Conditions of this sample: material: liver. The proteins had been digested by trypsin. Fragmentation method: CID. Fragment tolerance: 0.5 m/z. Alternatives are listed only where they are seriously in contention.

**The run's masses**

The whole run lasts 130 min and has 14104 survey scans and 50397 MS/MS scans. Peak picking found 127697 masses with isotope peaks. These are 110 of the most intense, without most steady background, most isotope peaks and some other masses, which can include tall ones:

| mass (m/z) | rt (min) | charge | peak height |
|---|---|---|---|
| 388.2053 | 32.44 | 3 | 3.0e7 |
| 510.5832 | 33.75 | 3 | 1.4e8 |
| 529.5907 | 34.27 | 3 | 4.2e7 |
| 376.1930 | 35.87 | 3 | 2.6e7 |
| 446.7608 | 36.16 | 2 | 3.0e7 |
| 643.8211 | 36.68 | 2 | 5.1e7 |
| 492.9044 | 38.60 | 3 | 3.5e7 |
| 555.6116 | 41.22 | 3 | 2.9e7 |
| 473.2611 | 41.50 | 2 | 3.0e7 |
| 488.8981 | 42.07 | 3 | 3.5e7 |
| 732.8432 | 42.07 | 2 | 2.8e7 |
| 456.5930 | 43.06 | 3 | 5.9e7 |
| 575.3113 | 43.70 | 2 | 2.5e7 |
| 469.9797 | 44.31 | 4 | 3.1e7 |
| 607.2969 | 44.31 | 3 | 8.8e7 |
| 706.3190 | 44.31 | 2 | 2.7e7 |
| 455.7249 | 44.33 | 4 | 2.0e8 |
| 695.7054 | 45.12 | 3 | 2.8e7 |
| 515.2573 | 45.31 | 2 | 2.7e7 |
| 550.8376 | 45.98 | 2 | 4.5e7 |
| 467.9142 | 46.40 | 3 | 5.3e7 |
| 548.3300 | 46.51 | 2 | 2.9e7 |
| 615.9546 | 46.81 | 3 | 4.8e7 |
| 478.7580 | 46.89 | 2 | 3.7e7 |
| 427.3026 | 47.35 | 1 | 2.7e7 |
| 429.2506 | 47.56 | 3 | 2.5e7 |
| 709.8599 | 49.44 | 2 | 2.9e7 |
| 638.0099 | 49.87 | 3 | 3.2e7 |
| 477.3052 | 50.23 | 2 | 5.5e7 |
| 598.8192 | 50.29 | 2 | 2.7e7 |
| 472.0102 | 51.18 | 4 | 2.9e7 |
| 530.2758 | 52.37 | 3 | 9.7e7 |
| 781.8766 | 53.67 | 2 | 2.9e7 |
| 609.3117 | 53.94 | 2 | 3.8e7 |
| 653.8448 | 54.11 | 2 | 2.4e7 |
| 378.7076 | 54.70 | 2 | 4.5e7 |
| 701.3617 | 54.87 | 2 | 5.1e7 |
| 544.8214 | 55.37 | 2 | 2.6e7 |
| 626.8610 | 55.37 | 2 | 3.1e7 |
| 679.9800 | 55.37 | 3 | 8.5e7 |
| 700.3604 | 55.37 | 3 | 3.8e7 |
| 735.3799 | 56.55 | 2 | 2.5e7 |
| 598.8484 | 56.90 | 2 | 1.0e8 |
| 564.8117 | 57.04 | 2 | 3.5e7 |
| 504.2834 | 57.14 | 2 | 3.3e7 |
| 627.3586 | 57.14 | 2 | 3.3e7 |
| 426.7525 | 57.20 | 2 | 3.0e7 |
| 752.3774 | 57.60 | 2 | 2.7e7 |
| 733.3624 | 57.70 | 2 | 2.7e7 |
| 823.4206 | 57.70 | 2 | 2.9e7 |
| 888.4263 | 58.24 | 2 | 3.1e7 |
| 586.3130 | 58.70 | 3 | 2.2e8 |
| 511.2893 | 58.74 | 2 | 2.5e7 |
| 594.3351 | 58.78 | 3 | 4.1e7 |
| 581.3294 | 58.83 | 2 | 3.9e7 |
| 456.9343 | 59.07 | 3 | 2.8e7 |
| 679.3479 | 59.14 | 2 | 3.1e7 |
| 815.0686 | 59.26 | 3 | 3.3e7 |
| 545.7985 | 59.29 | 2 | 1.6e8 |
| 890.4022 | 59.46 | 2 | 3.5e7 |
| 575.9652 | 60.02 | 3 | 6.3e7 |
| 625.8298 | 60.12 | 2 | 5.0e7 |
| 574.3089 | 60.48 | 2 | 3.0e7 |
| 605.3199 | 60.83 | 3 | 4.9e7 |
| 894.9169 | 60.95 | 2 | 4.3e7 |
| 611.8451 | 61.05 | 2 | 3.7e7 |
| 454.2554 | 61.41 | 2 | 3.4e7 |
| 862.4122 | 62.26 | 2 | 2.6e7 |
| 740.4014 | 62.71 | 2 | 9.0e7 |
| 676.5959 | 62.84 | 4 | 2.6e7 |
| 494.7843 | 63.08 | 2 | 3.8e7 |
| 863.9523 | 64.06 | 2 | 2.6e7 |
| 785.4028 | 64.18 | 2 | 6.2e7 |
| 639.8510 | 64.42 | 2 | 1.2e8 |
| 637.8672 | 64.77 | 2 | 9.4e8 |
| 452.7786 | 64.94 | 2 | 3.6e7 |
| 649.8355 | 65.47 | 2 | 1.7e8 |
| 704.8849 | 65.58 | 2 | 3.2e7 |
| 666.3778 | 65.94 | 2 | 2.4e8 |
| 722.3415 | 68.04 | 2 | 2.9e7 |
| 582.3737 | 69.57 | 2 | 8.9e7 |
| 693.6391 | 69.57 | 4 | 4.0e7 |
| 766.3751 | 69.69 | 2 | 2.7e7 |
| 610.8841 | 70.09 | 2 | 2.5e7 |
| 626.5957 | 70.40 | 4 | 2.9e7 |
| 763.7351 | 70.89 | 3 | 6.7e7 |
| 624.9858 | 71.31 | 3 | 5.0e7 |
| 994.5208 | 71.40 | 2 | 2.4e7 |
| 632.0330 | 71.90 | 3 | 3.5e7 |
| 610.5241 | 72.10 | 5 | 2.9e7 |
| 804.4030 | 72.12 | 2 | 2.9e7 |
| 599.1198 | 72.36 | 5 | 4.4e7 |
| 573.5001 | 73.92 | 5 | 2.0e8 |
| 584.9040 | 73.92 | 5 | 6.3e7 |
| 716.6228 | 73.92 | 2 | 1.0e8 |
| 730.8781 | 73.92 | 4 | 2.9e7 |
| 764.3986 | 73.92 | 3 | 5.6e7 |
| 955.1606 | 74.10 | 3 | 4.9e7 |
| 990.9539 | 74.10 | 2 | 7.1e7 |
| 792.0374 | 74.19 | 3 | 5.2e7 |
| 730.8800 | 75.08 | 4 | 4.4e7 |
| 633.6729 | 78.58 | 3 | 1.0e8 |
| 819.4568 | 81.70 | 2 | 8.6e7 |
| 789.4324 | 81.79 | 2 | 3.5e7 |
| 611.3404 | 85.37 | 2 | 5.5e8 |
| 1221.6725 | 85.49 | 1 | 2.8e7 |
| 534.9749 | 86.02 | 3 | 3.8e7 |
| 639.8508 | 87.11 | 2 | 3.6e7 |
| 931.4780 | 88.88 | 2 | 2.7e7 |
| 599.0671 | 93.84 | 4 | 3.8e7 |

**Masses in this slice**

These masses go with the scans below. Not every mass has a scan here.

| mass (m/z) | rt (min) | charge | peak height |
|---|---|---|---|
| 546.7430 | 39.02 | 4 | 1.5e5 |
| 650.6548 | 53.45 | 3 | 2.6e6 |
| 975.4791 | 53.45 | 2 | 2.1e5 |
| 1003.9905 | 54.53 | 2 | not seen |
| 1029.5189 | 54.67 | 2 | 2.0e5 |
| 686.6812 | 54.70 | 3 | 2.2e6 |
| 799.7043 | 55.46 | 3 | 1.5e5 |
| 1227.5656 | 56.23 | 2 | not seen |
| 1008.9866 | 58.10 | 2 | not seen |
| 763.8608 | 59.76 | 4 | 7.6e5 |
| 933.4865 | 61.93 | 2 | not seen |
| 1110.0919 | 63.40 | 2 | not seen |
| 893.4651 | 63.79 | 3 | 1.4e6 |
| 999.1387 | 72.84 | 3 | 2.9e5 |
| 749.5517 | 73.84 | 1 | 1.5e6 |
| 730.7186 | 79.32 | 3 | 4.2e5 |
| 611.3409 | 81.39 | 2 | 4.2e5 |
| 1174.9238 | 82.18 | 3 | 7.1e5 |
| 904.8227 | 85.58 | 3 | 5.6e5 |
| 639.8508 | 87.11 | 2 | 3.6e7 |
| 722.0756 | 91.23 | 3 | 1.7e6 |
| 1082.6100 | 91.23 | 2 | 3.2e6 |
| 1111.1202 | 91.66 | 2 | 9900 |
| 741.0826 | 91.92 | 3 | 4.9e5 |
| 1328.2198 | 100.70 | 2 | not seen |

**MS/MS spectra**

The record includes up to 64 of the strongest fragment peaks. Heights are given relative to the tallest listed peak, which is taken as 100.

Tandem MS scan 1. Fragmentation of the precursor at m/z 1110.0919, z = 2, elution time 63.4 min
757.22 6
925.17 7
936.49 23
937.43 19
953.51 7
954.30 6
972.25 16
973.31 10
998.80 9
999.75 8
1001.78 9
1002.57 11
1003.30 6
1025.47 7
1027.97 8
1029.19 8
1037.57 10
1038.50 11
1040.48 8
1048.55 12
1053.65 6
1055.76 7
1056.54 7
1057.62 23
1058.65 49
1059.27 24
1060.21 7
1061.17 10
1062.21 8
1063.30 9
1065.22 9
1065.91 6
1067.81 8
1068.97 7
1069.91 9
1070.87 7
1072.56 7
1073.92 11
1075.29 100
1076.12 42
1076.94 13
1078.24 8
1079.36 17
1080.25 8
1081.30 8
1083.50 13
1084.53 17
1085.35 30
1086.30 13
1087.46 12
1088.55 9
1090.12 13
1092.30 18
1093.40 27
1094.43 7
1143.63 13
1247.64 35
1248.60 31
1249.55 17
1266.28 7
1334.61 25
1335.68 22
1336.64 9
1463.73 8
Marked peaks: 936.49 y9, 1037.57 y10, 1247.64 y12, 1334.61 y13, 757.22 b6, 972.25 b8, 973.31 b8 M+1, 1248.60 y12 M+1, 1335.68 y13 M+1
Best hit: SEVYYDKSPLTPILLGNPGR [0.90]

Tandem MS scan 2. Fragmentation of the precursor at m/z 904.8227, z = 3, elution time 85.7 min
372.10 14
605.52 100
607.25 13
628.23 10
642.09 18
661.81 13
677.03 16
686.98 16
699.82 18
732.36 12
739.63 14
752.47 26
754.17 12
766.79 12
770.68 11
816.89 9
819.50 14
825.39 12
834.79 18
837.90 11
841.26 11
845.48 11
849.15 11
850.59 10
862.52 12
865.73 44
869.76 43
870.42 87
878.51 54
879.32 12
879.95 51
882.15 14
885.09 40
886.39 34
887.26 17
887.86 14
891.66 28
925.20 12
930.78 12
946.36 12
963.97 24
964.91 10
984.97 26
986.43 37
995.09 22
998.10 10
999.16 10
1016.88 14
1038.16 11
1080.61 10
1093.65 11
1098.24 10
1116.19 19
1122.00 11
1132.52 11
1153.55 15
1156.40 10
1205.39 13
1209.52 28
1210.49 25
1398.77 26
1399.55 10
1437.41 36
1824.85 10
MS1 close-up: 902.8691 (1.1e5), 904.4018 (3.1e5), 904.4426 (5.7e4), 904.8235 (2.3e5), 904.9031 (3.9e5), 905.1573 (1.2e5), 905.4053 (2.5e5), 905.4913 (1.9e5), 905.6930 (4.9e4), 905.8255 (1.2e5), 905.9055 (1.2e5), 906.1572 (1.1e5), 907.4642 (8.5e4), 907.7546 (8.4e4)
Marked peaks: 642.09 y6, 1209.52 y11, 605.52 y11++, 661.81 y12++, 834.79 y15++, 878.51 y16++, 1116.19 y20++, 886.39 b8, 752.47 b14++, 865.73 b16++, 686.98 b13-H2O++, 887.26 b8 M+1, 1210.49 y11 M+1
Best hit: AIALLEQFASM[Carbamidomethyl]TGIPEDIIPVAVEK [0.40]

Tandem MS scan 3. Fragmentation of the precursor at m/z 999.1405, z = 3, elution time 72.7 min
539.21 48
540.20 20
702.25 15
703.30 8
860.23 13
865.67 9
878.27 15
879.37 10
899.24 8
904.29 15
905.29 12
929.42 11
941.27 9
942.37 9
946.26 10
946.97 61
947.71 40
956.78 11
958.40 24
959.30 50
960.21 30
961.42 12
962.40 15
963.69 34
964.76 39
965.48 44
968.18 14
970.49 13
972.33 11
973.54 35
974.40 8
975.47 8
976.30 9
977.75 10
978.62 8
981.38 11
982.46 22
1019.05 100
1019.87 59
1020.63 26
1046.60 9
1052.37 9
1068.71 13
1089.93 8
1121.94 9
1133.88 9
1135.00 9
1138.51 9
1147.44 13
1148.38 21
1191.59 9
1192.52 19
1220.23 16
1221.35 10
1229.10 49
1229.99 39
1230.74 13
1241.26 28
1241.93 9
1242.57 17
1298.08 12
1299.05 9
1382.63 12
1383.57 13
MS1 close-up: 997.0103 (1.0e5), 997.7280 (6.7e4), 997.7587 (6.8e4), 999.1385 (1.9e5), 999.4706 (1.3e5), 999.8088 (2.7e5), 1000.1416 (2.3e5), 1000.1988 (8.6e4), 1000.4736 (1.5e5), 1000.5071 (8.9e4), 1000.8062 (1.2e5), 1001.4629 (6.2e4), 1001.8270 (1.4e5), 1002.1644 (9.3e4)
Marked peaks: 539.21 y5, 702.25 y6, 904.29 y8, 878.27 y15++, 970.49 y17++, 1019.05 y18++, 1068.71 y19++, 1133.88 y20++, 1191.59 y21++, 1241.26 y22++, 860.23 b9, 959.30 b10, 929.42 b18++, 1046.60 b20++, 1089.93 b21++, 1147.44 b22++, 1229.10 b23++, 1382.63 b26++, 941.27 b10-H2O, 1138.51 y10 or b22-H2O++, 540.20 y5 M+1, 703.30 y6 M+1, 960.21 b10 M+1
Best hit: SGDAAIVDMVPGKPMC[Carbamidomethyl]VESFSDYPPLGR [0.99]

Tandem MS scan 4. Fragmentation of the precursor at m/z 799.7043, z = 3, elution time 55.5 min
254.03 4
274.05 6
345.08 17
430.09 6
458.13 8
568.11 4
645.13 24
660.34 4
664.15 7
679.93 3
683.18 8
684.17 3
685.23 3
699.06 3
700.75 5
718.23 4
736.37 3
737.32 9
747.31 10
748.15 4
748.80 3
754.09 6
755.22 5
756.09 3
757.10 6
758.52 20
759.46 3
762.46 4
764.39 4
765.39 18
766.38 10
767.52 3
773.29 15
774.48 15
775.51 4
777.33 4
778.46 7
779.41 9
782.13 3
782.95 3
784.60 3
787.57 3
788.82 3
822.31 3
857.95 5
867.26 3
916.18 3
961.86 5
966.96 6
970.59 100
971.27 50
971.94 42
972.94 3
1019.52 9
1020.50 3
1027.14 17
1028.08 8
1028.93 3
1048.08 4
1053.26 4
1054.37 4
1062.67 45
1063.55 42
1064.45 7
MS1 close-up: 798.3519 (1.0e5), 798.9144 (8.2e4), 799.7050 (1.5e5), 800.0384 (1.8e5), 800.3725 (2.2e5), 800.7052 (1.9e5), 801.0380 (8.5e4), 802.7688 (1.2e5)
Marked peaks: 568.11 y4, 683.18 y5, 754.09 y6, 867.26 y7, 1053.26 y9, 970.59 y16++, 1027.14 y17++, 1062.67 y18++, 274.05 b2, 345.08 b3, 458.13 b4, 822.31 b14++, 857.95 b15++, 737.32 y6-NH3, 764.39 b7-H2O, 765.39 b7-NH3, 684.17 y5 M+1, 766.38 b7-NH3 M+1
Best hit: LC[Carbamidomethyl]AIPNLRENYGELADC[Carbamidomethyl]C[Carbamidomethyl]TK [0.90]

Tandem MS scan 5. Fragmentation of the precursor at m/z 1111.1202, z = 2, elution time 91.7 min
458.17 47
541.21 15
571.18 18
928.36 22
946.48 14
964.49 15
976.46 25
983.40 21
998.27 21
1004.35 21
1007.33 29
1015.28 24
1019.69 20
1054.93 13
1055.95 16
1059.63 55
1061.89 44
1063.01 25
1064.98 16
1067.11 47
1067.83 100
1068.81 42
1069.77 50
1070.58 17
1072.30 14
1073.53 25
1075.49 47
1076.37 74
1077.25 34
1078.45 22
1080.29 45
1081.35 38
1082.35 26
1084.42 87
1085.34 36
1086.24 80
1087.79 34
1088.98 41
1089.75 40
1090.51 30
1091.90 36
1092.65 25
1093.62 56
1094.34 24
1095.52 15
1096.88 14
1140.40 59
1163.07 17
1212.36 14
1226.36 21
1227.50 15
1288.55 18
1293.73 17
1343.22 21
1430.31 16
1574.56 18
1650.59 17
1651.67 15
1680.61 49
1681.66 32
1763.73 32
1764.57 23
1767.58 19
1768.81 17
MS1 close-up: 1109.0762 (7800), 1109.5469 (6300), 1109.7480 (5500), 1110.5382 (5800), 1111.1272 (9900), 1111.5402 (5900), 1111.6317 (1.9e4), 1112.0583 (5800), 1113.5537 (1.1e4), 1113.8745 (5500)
Marked peaks: 458.17 y4, 571.18 y5, 928.36 y8, 1680.61 y15, 1767.58 y16, 541.21 b5, 1293.73 b12, 1650.59 b15, 1763.73 b16, 976.46 b9-H2O or y18++, 1651.67 b15 M+1, 1681.66 y15 M+1, 1764.57 b16 M+1
Best hit: [Carbamidomethyl]-VLLASPDLQEAVEEVLPTLK [0.40]

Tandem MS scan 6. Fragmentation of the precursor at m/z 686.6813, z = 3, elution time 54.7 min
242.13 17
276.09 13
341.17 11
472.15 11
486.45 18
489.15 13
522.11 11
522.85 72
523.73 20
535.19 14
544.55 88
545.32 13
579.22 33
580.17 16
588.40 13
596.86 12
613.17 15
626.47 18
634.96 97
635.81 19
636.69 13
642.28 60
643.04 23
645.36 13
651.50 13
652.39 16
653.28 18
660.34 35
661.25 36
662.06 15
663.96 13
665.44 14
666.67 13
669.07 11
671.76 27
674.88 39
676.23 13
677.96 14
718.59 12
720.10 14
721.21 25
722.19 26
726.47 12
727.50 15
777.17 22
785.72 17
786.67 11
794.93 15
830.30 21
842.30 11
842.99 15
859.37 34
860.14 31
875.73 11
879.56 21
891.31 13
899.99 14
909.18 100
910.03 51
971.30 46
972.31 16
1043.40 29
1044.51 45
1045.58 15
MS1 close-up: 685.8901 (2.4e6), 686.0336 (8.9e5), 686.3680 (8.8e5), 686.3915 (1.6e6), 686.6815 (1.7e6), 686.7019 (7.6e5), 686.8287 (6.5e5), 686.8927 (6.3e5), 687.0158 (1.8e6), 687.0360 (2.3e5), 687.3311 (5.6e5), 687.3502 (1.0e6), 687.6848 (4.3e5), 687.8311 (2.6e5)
Marked peaks: 489.15 y4, 588.40 y5, 891.31 y8, 544.55 y10++, 971.30 b8, 486.45 b8++, 634.96 b11++, 785.72 b14++, 842.30 b15++, 972.31 b8 M+1
Best hit: [Carbamidomethyl]-GC[Carbamidomethyl]FHAEIVPVTTTVLNDK [0.30]; or GC[Carbamidomethyl]FH[Carbamidomethyl]AEIVPVTTTVLNDK [0.05]
Positional isomers that this scan does not fully resolve.

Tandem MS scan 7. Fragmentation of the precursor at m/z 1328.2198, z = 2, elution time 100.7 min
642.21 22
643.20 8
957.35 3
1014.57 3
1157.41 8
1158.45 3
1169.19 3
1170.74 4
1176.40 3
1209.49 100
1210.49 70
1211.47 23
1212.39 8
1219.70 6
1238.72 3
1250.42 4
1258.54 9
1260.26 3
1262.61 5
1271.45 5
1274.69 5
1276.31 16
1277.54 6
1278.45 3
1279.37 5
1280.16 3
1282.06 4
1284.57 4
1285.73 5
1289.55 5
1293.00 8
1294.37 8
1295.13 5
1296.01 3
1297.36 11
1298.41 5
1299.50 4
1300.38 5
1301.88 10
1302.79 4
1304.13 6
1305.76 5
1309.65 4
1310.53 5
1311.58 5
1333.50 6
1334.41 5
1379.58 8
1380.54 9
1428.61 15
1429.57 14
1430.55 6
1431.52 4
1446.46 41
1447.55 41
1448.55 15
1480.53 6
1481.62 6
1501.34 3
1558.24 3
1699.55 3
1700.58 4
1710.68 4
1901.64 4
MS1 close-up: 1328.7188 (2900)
Marked peaks: 642.21 y6, 1209.49 y11, 1379.58 y13, 1293.00 y24++, 957.35 b9, 1276.31 b12, 1333.50 b13, 1446.46 b14, 1157.41 b11-H2O, 1258.54 b12-H2O, 1428.61 b14-H2O, 643.20 y6 M+1, 1210.49 y11 M+1, 1334.41 b13 M+1, 1447.55 b14 M+1
Best hit: AIALLEQFASMTGIPEDIIPVAVEK [0.90]

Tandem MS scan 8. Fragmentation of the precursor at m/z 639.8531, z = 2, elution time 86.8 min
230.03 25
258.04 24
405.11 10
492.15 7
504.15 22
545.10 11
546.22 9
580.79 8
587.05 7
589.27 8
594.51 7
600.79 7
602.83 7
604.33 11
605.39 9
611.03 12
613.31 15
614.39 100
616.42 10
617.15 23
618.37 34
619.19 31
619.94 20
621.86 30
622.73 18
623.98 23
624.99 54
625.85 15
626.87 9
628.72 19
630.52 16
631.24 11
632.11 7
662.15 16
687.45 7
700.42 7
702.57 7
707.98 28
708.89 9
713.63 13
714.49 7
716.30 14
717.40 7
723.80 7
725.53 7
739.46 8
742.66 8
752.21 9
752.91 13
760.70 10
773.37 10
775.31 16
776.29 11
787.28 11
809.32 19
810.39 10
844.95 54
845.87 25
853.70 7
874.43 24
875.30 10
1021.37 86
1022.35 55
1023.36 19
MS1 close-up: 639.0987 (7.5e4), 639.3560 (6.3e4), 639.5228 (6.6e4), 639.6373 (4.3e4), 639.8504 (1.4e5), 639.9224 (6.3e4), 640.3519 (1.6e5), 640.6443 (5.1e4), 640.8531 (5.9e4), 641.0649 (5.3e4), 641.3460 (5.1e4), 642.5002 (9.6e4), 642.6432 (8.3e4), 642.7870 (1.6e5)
Marked peaks: 504.15 y4, 617.15 y5, 716.30 y6, 787.28 y7, 874.43 y8, 1021.37 y9, 258.04 b2, 405.11 b3, 492.15 b4, 662.15 b6, 775.31 b7, 545.10 b5-H2O, 230.03 a2, 717.40 y6 M+1, 875.30 y8 M+1, 1022.35 y9 M+1
Best hit: [Carbamidomethyl]-SIFSAVLDELK [0.50]

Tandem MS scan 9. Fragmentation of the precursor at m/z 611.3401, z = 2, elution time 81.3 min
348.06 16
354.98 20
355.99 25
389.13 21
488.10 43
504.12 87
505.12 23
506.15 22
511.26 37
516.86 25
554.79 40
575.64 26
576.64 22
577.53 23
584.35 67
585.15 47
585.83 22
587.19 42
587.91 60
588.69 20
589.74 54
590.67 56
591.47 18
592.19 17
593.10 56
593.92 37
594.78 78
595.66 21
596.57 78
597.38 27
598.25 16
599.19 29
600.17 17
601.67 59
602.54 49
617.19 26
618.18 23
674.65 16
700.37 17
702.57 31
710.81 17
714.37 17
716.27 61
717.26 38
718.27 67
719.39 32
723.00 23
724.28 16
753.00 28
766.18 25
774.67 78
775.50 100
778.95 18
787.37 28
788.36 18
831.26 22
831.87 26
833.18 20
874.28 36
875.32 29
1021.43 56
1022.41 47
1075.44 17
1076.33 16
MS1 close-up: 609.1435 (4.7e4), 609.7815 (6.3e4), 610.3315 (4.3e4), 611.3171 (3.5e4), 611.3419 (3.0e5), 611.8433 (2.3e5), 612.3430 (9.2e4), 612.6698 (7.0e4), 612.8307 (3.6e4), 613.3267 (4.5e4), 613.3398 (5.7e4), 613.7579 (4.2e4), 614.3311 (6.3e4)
Marked peaks: 389.13 y3, 504.12 y4, 617.19 y5, 716.27 y6, 787.37 y7, 874.28 y8, 1021.43 y9, 511.26 y9++, 348.06 b3, 718.27 b7, 833.18 b8, 1075.44 b10, 599.19 y5-H2O, 488.10 b5-H2O, 587.19 b6-H2O, 700.37 b7-H2O, 505.12 y4 M+1, 719.39 b7 M+1, 788.36 y7 M+1
Best hit: SIFSAVLDELK [0.99]

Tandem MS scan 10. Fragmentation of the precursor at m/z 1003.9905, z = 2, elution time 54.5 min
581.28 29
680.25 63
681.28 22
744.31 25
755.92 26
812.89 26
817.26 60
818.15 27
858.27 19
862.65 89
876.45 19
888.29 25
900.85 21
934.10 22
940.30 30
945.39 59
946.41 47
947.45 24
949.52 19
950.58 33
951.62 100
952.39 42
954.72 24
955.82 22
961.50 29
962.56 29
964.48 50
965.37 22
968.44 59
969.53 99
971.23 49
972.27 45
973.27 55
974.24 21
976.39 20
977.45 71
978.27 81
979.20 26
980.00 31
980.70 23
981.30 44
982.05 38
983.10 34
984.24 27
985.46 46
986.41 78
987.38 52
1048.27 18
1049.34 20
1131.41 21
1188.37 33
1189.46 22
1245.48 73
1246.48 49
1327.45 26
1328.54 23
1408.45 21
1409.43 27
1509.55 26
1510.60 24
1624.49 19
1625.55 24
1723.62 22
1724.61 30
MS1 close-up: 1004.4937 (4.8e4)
Marked peaks: 680.25 y8, 817.26 y9, 888.29 y10, 945.39 y11, 1131.41 y12, 1188.37 y13, 1245.48 y14, 1408.45 y15, 1509.55 y16, 1624.49 y17, 812.89 y17++, 1723.62 y18, 862.65 y18++, 876.45 b8, 1327.45 b12, 581.28 b5-H2O, 744.31 b6-H2O, 858.27 b8-H2O, 681.28 y8 M+1, 818.15 y9 M+1, 1189.46 y13 M+1, 1246.48 y14 M+1, 1328.54 b12 M+1, 1510.60 y16 M+1, 1625.55 y17 M+1
Best hit: [Carbamidomethyl]-IIVDTYGGWGAHGGGAFSGK [0.45]

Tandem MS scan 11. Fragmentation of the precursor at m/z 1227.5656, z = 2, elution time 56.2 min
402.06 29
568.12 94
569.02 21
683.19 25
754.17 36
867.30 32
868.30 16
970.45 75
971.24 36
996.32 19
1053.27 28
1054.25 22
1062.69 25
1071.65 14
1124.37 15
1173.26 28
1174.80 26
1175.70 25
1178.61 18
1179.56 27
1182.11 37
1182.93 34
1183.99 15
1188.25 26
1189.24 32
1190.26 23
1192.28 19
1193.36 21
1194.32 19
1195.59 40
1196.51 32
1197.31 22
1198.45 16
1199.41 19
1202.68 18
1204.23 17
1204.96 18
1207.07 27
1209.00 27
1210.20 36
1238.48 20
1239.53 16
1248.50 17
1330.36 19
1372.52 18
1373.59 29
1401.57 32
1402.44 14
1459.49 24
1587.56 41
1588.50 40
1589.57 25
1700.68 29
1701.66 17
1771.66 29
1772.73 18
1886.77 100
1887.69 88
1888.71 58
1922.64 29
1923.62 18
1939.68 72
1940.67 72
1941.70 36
Compared with scan 4, the neutral mass is about 57.03 Da heavier. Recurring here: scan 4's y4, y5, y6, y7, y9, y16++ and y18++. Moved by the same mass: scan 4's b3 to 402.06.
Marked peaks: 568.12 y4, 683.19 y5, 754.17 y6, 867.30 y7, 996.32 y8, 1053.27 y9, 1330.36 y11, 1459.49 y12, 1939.68 y16, 970.45 y16++, 1062.69 y18++, 402.06 b3, 1124.37 b9, 1238.48 b10, 1401.57 b11, 1587.56 b13, 1700.68 b14, 1771.66 b15, 1886.77 b16, 1199.41 y10-NH3, 1922.64 y16-NH3, 1373.59 a11, 569.02 y4 M+1, 868.30 y7 M+1, 1054.25 y9 M+1, 1239.53 b10 M+1, 1402.44 b11 M+1, 1588.50 b13 M+1, 1701.66 b14 M+1, 1772.73 b15 M+1, 1887.69 b16 M+1, 1923.62 y16-NH3 M+1, 1940.67 y16 M+1
Best hit: [Carbamidomethyl]-LC[Carbamidomethyl]AIPNLRENYGELADC[Carbamidomethyl]C[Carbamidomethyl]TK [0.85]

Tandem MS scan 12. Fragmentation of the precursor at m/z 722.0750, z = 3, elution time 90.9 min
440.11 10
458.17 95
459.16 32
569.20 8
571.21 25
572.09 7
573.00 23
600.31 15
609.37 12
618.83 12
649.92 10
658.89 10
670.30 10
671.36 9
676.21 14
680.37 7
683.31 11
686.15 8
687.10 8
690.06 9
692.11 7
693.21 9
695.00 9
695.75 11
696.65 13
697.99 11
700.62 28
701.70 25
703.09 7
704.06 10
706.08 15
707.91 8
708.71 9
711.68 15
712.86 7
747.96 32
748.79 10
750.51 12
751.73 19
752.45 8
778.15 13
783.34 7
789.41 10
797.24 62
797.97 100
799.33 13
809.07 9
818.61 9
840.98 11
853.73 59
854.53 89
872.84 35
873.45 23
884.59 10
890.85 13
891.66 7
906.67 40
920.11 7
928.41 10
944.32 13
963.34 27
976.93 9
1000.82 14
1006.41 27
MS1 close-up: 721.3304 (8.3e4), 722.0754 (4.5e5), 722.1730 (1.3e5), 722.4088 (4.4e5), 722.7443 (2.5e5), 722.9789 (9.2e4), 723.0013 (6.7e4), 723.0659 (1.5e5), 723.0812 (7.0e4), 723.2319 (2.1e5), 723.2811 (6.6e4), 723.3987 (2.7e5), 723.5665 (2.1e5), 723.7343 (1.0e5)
Marked peaks: 458.17 y4, 571.21 y5, 670.30 y6, 799.33 y7, 928.41 y8, 840.98 y15++, 884.59 y16++, 920.11 y17++, 569.20 b11++, 618.83 b12++, 683.31 b13++, 747.96 b14++, 797.24 b15++, 853.73 b16++, 783.34 y14-H2O++, 459.16 y4 M+1, 572.09 y5 M+1
Best hit: VLLASPDLQEAVEEVLPTLK [0.90]

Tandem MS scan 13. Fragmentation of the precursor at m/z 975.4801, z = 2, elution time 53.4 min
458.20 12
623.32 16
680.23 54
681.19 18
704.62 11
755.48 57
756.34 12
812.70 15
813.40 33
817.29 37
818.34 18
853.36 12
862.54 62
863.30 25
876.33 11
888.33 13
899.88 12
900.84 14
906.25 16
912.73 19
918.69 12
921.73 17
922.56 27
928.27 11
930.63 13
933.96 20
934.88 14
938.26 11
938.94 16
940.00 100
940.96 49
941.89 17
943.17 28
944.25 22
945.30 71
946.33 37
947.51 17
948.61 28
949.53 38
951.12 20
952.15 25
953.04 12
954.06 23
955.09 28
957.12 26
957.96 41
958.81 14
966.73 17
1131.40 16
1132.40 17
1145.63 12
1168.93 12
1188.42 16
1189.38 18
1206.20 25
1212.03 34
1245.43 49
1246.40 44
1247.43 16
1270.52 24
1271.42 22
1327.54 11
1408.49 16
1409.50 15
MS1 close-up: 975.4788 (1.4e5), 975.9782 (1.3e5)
Marked peaks: 680.23 y8, 817.29 y9, 888.33 y10, 945.30 y11, 1131.40 y12, 1188.42 y13, 1245.43 y14, 1408.49 y15, 755.48 y16++, 862.54 y18++, 1270.52 b12, 1327.54 b13, 623.32 y7 or y14++, 681.19 y8 M+1, 818.34 y9 M+1, 946.33 y11 M+1, 1246.40 y14 M+1, 1271.42 b12 M+1, 1409.50 y15 M+1
Best hit: IIVDTYGGWGAHGGGAFSGK [0.99]

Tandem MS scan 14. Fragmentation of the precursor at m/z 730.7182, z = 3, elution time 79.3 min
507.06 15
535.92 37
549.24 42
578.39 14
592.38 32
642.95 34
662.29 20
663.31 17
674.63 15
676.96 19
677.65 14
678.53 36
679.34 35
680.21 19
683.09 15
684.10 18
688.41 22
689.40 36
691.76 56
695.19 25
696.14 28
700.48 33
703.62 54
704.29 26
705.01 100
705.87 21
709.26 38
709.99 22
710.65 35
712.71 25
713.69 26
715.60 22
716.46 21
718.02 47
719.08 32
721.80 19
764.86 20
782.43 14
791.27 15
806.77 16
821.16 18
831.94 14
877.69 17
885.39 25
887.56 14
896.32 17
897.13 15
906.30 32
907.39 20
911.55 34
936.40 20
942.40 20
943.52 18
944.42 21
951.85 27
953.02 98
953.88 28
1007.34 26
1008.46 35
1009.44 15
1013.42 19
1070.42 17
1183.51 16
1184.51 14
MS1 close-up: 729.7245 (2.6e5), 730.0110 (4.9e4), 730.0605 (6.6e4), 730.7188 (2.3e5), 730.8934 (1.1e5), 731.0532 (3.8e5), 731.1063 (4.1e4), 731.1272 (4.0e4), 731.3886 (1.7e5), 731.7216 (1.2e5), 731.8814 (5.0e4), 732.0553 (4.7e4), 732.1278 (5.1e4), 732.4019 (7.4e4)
Marked peaks: 549.24 y4, 662.29 y5, 791.27 y6, 906.30 y7, 1007.34 y8, 710.65 y12++, 831.94 y14++, 896.32 y15++, 953.02 y16++, 1013.42 b8, 1070.42 b9, 535.92 b9++, 1183.51 b10, 592.38 b10++, 642.95 b11++, 700.48 b12++, 764.86 b13++, 951.85 b16++, 1008.46 b17++, 907.39 y7 M+1, 1184.51 b10 M+1
Best hit: [Carbamidomethyl]-VELESRLEGLTDEINFLR [0.60]; or VE[Carbamidomethyl]LESRLEGLTDEINFLR [0.10]
Positional isomers that this scan does not fully resolve.

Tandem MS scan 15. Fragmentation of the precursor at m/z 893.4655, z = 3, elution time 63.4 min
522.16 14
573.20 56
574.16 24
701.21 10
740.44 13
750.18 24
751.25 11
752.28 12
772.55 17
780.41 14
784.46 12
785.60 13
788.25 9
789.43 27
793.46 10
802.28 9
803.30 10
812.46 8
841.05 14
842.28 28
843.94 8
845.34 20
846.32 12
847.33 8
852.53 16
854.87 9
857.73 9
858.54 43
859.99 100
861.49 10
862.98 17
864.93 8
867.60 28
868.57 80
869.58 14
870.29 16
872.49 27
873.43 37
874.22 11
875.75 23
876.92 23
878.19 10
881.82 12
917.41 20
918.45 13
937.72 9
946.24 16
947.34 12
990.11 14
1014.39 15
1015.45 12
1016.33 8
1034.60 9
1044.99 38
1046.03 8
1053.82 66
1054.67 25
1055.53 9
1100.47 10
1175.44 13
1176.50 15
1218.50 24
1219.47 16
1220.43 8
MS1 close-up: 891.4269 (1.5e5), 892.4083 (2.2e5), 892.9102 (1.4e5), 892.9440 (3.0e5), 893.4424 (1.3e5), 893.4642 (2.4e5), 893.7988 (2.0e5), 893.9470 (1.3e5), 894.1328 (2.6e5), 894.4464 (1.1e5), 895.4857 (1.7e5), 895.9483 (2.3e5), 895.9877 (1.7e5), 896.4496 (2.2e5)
Marked peaks: 573.20 y5, 701.21 y6, 788.25 y7, 845.34 y8, 752.28 y14++, 1175.44 b11, 750.18 b14++, 917.41 b17++, 1053.82 b20++, 946.24 y9 or b18++, 1044.99 b20-H2O++ or b20-NH3++, 574.16 y5 M+1, 846.32 y8 M+1
Best hit: VGEALVSH[Carbamidomethyl]PEVPLISFTGSQPTAER [0.20]; or VGEALVSHPE[Carbamidomethyl]VPLISFTGSQPTAER [0.10]; or [Carbamidomethyl]-VGEALVSHPEVPLISFTGSQPTAER [0.10]
Positional isomers that this scan does not fully resolve.

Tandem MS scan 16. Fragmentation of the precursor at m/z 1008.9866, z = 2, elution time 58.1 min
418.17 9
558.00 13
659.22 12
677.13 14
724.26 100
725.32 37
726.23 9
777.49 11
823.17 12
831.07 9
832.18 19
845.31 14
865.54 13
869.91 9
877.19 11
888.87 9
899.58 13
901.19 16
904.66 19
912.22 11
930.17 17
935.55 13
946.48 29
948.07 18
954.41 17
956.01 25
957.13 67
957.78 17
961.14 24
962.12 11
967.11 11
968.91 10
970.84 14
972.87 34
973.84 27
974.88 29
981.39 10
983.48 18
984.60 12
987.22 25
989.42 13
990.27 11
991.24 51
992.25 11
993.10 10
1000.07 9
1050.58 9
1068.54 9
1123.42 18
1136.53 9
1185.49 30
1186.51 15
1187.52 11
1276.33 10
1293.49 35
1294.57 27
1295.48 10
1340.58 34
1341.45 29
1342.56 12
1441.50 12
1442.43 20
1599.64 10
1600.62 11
Marked peaks: 724.26 y6, 823.17 y7, 1340.58 y11, 1441.50 y12, 1599.64 y14, 418.17 b3, 677.13 b6, 1293.49 b11, 659.22 b6-H2O, 558.00 y9++ or b5-H2O, 1000.07 precursor-H2O++, 725.32 y6 M+1, 1294.57 b11 M+1, 1341.45 y11 M+1, 1600.62 y14 M+1
Best hit: [Carbamidomethyl]-FNVSATPEQYVPYSTTR [0.40]

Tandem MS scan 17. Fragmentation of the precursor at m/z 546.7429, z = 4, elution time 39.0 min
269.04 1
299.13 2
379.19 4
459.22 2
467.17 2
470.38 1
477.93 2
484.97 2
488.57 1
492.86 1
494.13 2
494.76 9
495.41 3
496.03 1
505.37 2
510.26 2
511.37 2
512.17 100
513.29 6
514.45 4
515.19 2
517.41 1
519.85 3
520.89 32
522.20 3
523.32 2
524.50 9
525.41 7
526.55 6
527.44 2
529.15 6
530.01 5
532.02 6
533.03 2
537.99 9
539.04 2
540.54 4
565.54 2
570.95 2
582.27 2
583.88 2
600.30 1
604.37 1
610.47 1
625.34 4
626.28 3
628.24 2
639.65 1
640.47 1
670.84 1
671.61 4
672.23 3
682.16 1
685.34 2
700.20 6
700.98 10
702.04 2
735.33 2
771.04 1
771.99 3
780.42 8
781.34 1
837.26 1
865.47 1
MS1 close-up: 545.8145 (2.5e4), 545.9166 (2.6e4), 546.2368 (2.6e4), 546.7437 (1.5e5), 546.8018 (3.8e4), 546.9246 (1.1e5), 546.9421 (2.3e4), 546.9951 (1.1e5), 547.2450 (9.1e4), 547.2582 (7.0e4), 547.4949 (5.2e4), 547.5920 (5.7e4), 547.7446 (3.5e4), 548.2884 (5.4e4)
Marked peaks: 780.42 y12++, 520.89 y12+++, 512.17 b5, 625.34 b6, 537.99 b14-H2O+++ or y4-NH3, 513.29 b5 M+1
Best hit: MHSVGIC[Carbamidomethyl]GSDVHYWEH[Carbamidomethyl]GR [0.35]; or MHSVGIC[Carbamidomethyl]GSDVH[Carbamidomethyl]YWEHGR [0.20]; or MHSVGIC[Carbamidomethyl]GSDVHYWE[Carbamidomethyl]HGR [0.15]
Positional isomers that this scan does not fully resolve.

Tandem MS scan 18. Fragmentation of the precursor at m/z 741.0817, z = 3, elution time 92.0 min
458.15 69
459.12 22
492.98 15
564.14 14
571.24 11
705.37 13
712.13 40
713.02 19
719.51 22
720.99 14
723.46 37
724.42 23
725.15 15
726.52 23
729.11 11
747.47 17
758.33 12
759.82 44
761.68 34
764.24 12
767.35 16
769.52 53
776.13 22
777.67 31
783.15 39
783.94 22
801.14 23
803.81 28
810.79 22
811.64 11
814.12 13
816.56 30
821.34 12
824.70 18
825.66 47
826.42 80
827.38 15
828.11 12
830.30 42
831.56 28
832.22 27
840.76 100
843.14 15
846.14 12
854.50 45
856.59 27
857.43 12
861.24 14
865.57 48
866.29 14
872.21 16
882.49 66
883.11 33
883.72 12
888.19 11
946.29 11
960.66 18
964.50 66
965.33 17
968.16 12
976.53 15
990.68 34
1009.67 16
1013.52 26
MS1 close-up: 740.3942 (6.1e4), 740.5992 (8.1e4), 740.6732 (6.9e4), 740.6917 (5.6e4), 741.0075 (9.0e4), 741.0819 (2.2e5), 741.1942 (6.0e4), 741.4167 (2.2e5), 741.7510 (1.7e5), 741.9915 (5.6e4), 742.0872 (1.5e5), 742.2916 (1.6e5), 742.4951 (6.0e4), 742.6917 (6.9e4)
Marked peaks: 458.15 y4, 571.24 y5, 840.76 y15++, 712.13 b13++, 826.42 b15++, 882.49 b16++, 976.53 y18++ or b9-H2O, 459.12 y4 M+1
Best hit: [Carbamidomethyl]-VLLASPDLQEAVEEVLPTLK [0.35]

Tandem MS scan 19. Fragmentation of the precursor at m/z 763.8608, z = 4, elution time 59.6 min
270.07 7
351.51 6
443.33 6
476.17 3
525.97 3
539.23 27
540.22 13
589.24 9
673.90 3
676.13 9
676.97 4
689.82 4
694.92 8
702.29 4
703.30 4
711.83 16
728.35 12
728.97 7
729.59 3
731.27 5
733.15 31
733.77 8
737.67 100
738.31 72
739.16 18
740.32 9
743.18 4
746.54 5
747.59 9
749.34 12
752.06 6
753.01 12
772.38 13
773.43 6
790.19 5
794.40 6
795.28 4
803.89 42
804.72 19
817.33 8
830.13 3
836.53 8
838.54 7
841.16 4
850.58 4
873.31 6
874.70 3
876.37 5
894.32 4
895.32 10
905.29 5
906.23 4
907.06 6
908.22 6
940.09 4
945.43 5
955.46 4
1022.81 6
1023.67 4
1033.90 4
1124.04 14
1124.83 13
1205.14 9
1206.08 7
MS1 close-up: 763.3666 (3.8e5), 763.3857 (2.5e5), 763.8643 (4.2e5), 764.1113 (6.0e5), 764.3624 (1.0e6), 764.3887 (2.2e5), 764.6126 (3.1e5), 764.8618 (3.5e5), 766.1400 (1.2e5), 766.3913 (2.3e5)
Marked peaks: no ion series assigned
Best hit: unknown

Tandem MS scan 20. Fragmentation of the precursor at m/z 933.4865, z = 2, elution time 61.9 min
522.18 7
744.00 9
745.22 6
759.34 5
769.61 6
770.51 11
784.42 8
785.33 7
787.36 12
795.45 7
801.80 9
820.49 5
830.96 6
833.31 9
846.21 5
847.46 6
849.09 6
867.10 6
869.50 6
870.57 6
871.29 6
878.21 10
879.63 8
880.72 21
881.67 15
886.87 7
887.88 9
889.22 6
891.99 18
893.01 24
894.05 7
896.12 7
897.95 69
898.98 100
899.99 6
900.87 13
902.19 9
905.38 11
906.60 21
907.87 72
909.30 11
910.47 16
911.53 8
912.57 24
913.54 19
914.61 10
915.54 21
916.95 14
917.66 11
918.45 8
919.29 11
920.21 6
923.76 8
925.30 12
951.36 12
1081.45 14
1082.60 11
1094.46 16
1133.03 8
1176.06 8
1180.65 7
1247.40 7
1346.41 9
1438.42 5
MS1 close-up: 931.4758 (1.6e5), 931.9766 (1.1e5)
Marked peaks: 833.31 y7, 1081.45 y9, 1180.65 y10, 784.42 y13++, 869.50 b7-NH3, 925.30 precursor-NH3++, 1082.60 y9 M+1
Best hit: [Carbamidomethyl]-LKEEEVTFWTQSLAK [0.35]

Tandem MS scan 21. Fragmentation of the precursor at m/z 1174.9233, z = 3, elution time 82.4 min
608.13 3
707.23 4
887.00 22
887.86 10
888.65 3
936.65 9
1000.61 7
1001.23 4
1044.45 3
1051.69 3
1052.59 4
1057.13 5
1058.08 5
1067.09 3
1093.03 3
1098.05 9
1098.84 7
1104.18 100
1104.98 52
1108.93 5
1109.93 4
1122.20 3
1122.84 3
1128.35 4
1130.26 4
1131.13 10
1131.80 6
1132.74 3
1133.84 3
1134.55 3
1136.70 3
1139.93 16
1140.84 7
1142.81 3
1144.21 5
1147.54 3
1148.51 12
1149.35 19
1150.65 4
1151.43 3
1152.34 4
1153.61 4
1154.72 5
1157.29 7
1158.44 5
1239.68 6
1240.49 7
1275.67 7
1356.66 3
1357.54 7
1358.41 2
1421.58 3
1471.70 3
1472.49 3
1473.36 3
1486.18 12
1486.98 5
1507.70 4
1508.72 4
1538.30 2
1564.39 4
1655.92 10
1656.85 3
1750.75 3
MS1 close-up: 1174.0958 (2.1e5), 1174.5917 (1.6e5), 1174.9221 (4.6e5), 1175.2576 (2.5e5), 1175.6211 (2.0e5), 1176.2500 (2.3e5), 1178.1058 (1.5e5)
Marked peaks: 887.00 y16++, 936.65 y17++, 1000.61 y18++, 1057.13 y19++, 1239.68 y22++, 1356.66 y24++, 1471.70 y26++, 1104.18 y30+++, 1044.45 b10, 1098.05 y30-H2O+++
Best hit: VLPAQATEYAFAFIQVPQDEDARTDAVDSVVR as its M+1 isotope [0.25]; or VLPAQATEYAFAFIQ[Deamidated]VPQDEDARTDAVDSVVR [0.10]

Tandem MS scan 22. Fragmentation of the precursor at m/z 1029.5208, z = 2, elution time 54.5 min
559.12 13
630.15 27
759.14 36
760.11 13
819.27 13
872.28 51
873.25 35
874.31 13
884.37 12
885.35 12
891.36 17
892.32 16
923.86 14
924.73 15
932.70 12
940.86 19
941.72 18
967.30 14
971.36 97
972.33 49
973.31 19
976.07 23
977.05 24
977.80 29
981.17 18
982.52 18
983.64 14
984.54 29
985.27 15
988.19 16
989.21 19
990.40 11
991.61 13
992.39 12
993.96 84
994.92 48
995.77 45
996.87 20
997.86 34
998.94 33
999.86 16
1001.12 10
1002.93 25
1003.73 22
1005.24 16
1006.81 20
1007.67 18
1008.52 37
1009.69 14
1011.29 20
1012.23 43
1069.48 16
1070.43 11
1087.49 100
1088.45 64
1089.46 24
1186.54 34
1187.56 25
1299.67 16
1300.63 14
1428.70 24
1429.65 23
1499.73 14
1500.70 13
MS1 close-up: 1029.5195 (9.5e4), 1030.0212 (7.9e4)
Marked peaks: 891.36 y8, 1087.49 y10, 1186.54 y11, 1299.67 y12, 1428.70 y13, 1499.73 y14, 559.12 b4, 630.15 b5, 759.14 b6, 872.28 b7, 971.36 b8, 1069.48 y10-H2O, 760.11 b6 M+1, 873.25 b7 M+1, 972.33 b8 M+1, 1070.43 y10-H2O M+1, 1088.45 y10 M+1, 1187.56 y11 M+1, 1300.63 y12 M+1, 1429.65 y13 M+1, 1500.70 y14 M+1
Best hit: [Carbamidomethyl]-GC[Carbamidomethyl]FHAEIVPVTTTVLNDK [0.65]

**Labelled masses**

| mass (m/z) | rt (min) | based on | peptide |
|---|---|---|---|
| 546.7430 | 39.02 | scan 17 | MHSVGIC[Carbamidomethyl]GSDVHYWEH[Carbamidomethyl]GR (only a guess) |
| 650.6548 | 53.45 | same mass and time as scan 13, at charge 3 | IIVDTYGGWGAHGGGAFSGK |
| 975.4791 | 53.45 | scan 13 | IIVDTYGGWGAHGGGAFSGK |
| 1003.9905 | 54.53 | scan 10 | [Carbamidomethyl]-IIVDTYGGWGAHGGGAFSGK (only a guess) |
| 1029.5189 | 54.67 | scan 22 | [Carbamidomethyl]-GC[Carbamidomethyl]FHAEIVPVTTTVLNDK (uncertain) |
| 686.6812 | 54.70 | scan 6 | [Carbamidomethyl]-GC[Carbamidomethyl]FHAEIVPVTTTVLNDK (only a guess) |
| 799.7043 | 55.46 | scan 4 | LC[Carbamidomethyl]AIPNLRENYGELADC[Carbamidomethyl]C[Carbamidomethyl]TK |
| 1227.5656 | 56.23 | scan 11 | [Carbamidomethyl]-LC[Carbamidomethyl]AIPNLRENYGELADC[Carbamidomethyl]C[Carbamidomethyl]TK |
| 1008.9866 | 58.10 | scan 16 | [Carbamidomethyl]-FNVSATPEQYVPYSTTR (only a guess) |
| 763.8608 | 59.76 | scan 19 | unknown |
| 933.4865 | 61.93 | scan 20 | [Carbamidomethyl]-LKEEEVTFWTQSLAK (only a guess) |
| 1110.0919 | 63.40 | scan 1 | SEVYYDKSPLTPILLGNPGR |
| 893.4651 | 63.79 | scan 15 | VGEALVSH[Carbamidomethyl]PEVPLISFTGSQPTAER (only a guess) |
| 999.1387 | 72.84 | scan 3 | SGDAAIVDMVPGKPMC[Carbamidomethyl]VESFSDYPPLGR |
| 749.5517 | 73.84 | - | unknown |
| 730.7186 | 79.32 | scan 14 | [Carbamidomethyl]-VELESRLEGLTDEINFLR (uncertain) |
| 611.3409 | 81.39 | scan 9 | SIFSAVLDELK |
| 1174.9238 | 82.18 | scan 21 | VLPAQATEYAFAFIQVPQDEDARTDAVDSVVR as its M+1 isotope (only a guess) |
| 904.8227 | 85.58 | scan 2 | AIALLEQFASM[Carbamidomethyl]TGIPEDIIPVAVEK (only a guess) |
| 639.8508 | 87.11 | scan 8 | [Carbamidomethyl]-SIFSAVLDELK (only a guess) |
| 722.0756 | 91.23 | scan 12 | VLLASPDLQEAVEEVLPTLK |
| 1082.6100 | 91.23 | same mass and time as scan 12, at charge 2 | VLLASPDLQEAVEEVLPTLK |
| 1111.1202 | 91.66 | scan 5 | [Carbamidomethyl]-VLLASPDLQEAVEEVLPTLK (only a guess) |
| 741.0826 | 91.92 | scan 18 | [Carbamidomethyl]-VLLASPDLQEAVEEVLPTLK (only a guess) |
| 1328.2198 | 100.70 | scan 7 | AIALLEQFASMTGIPEDIIPVAVEK |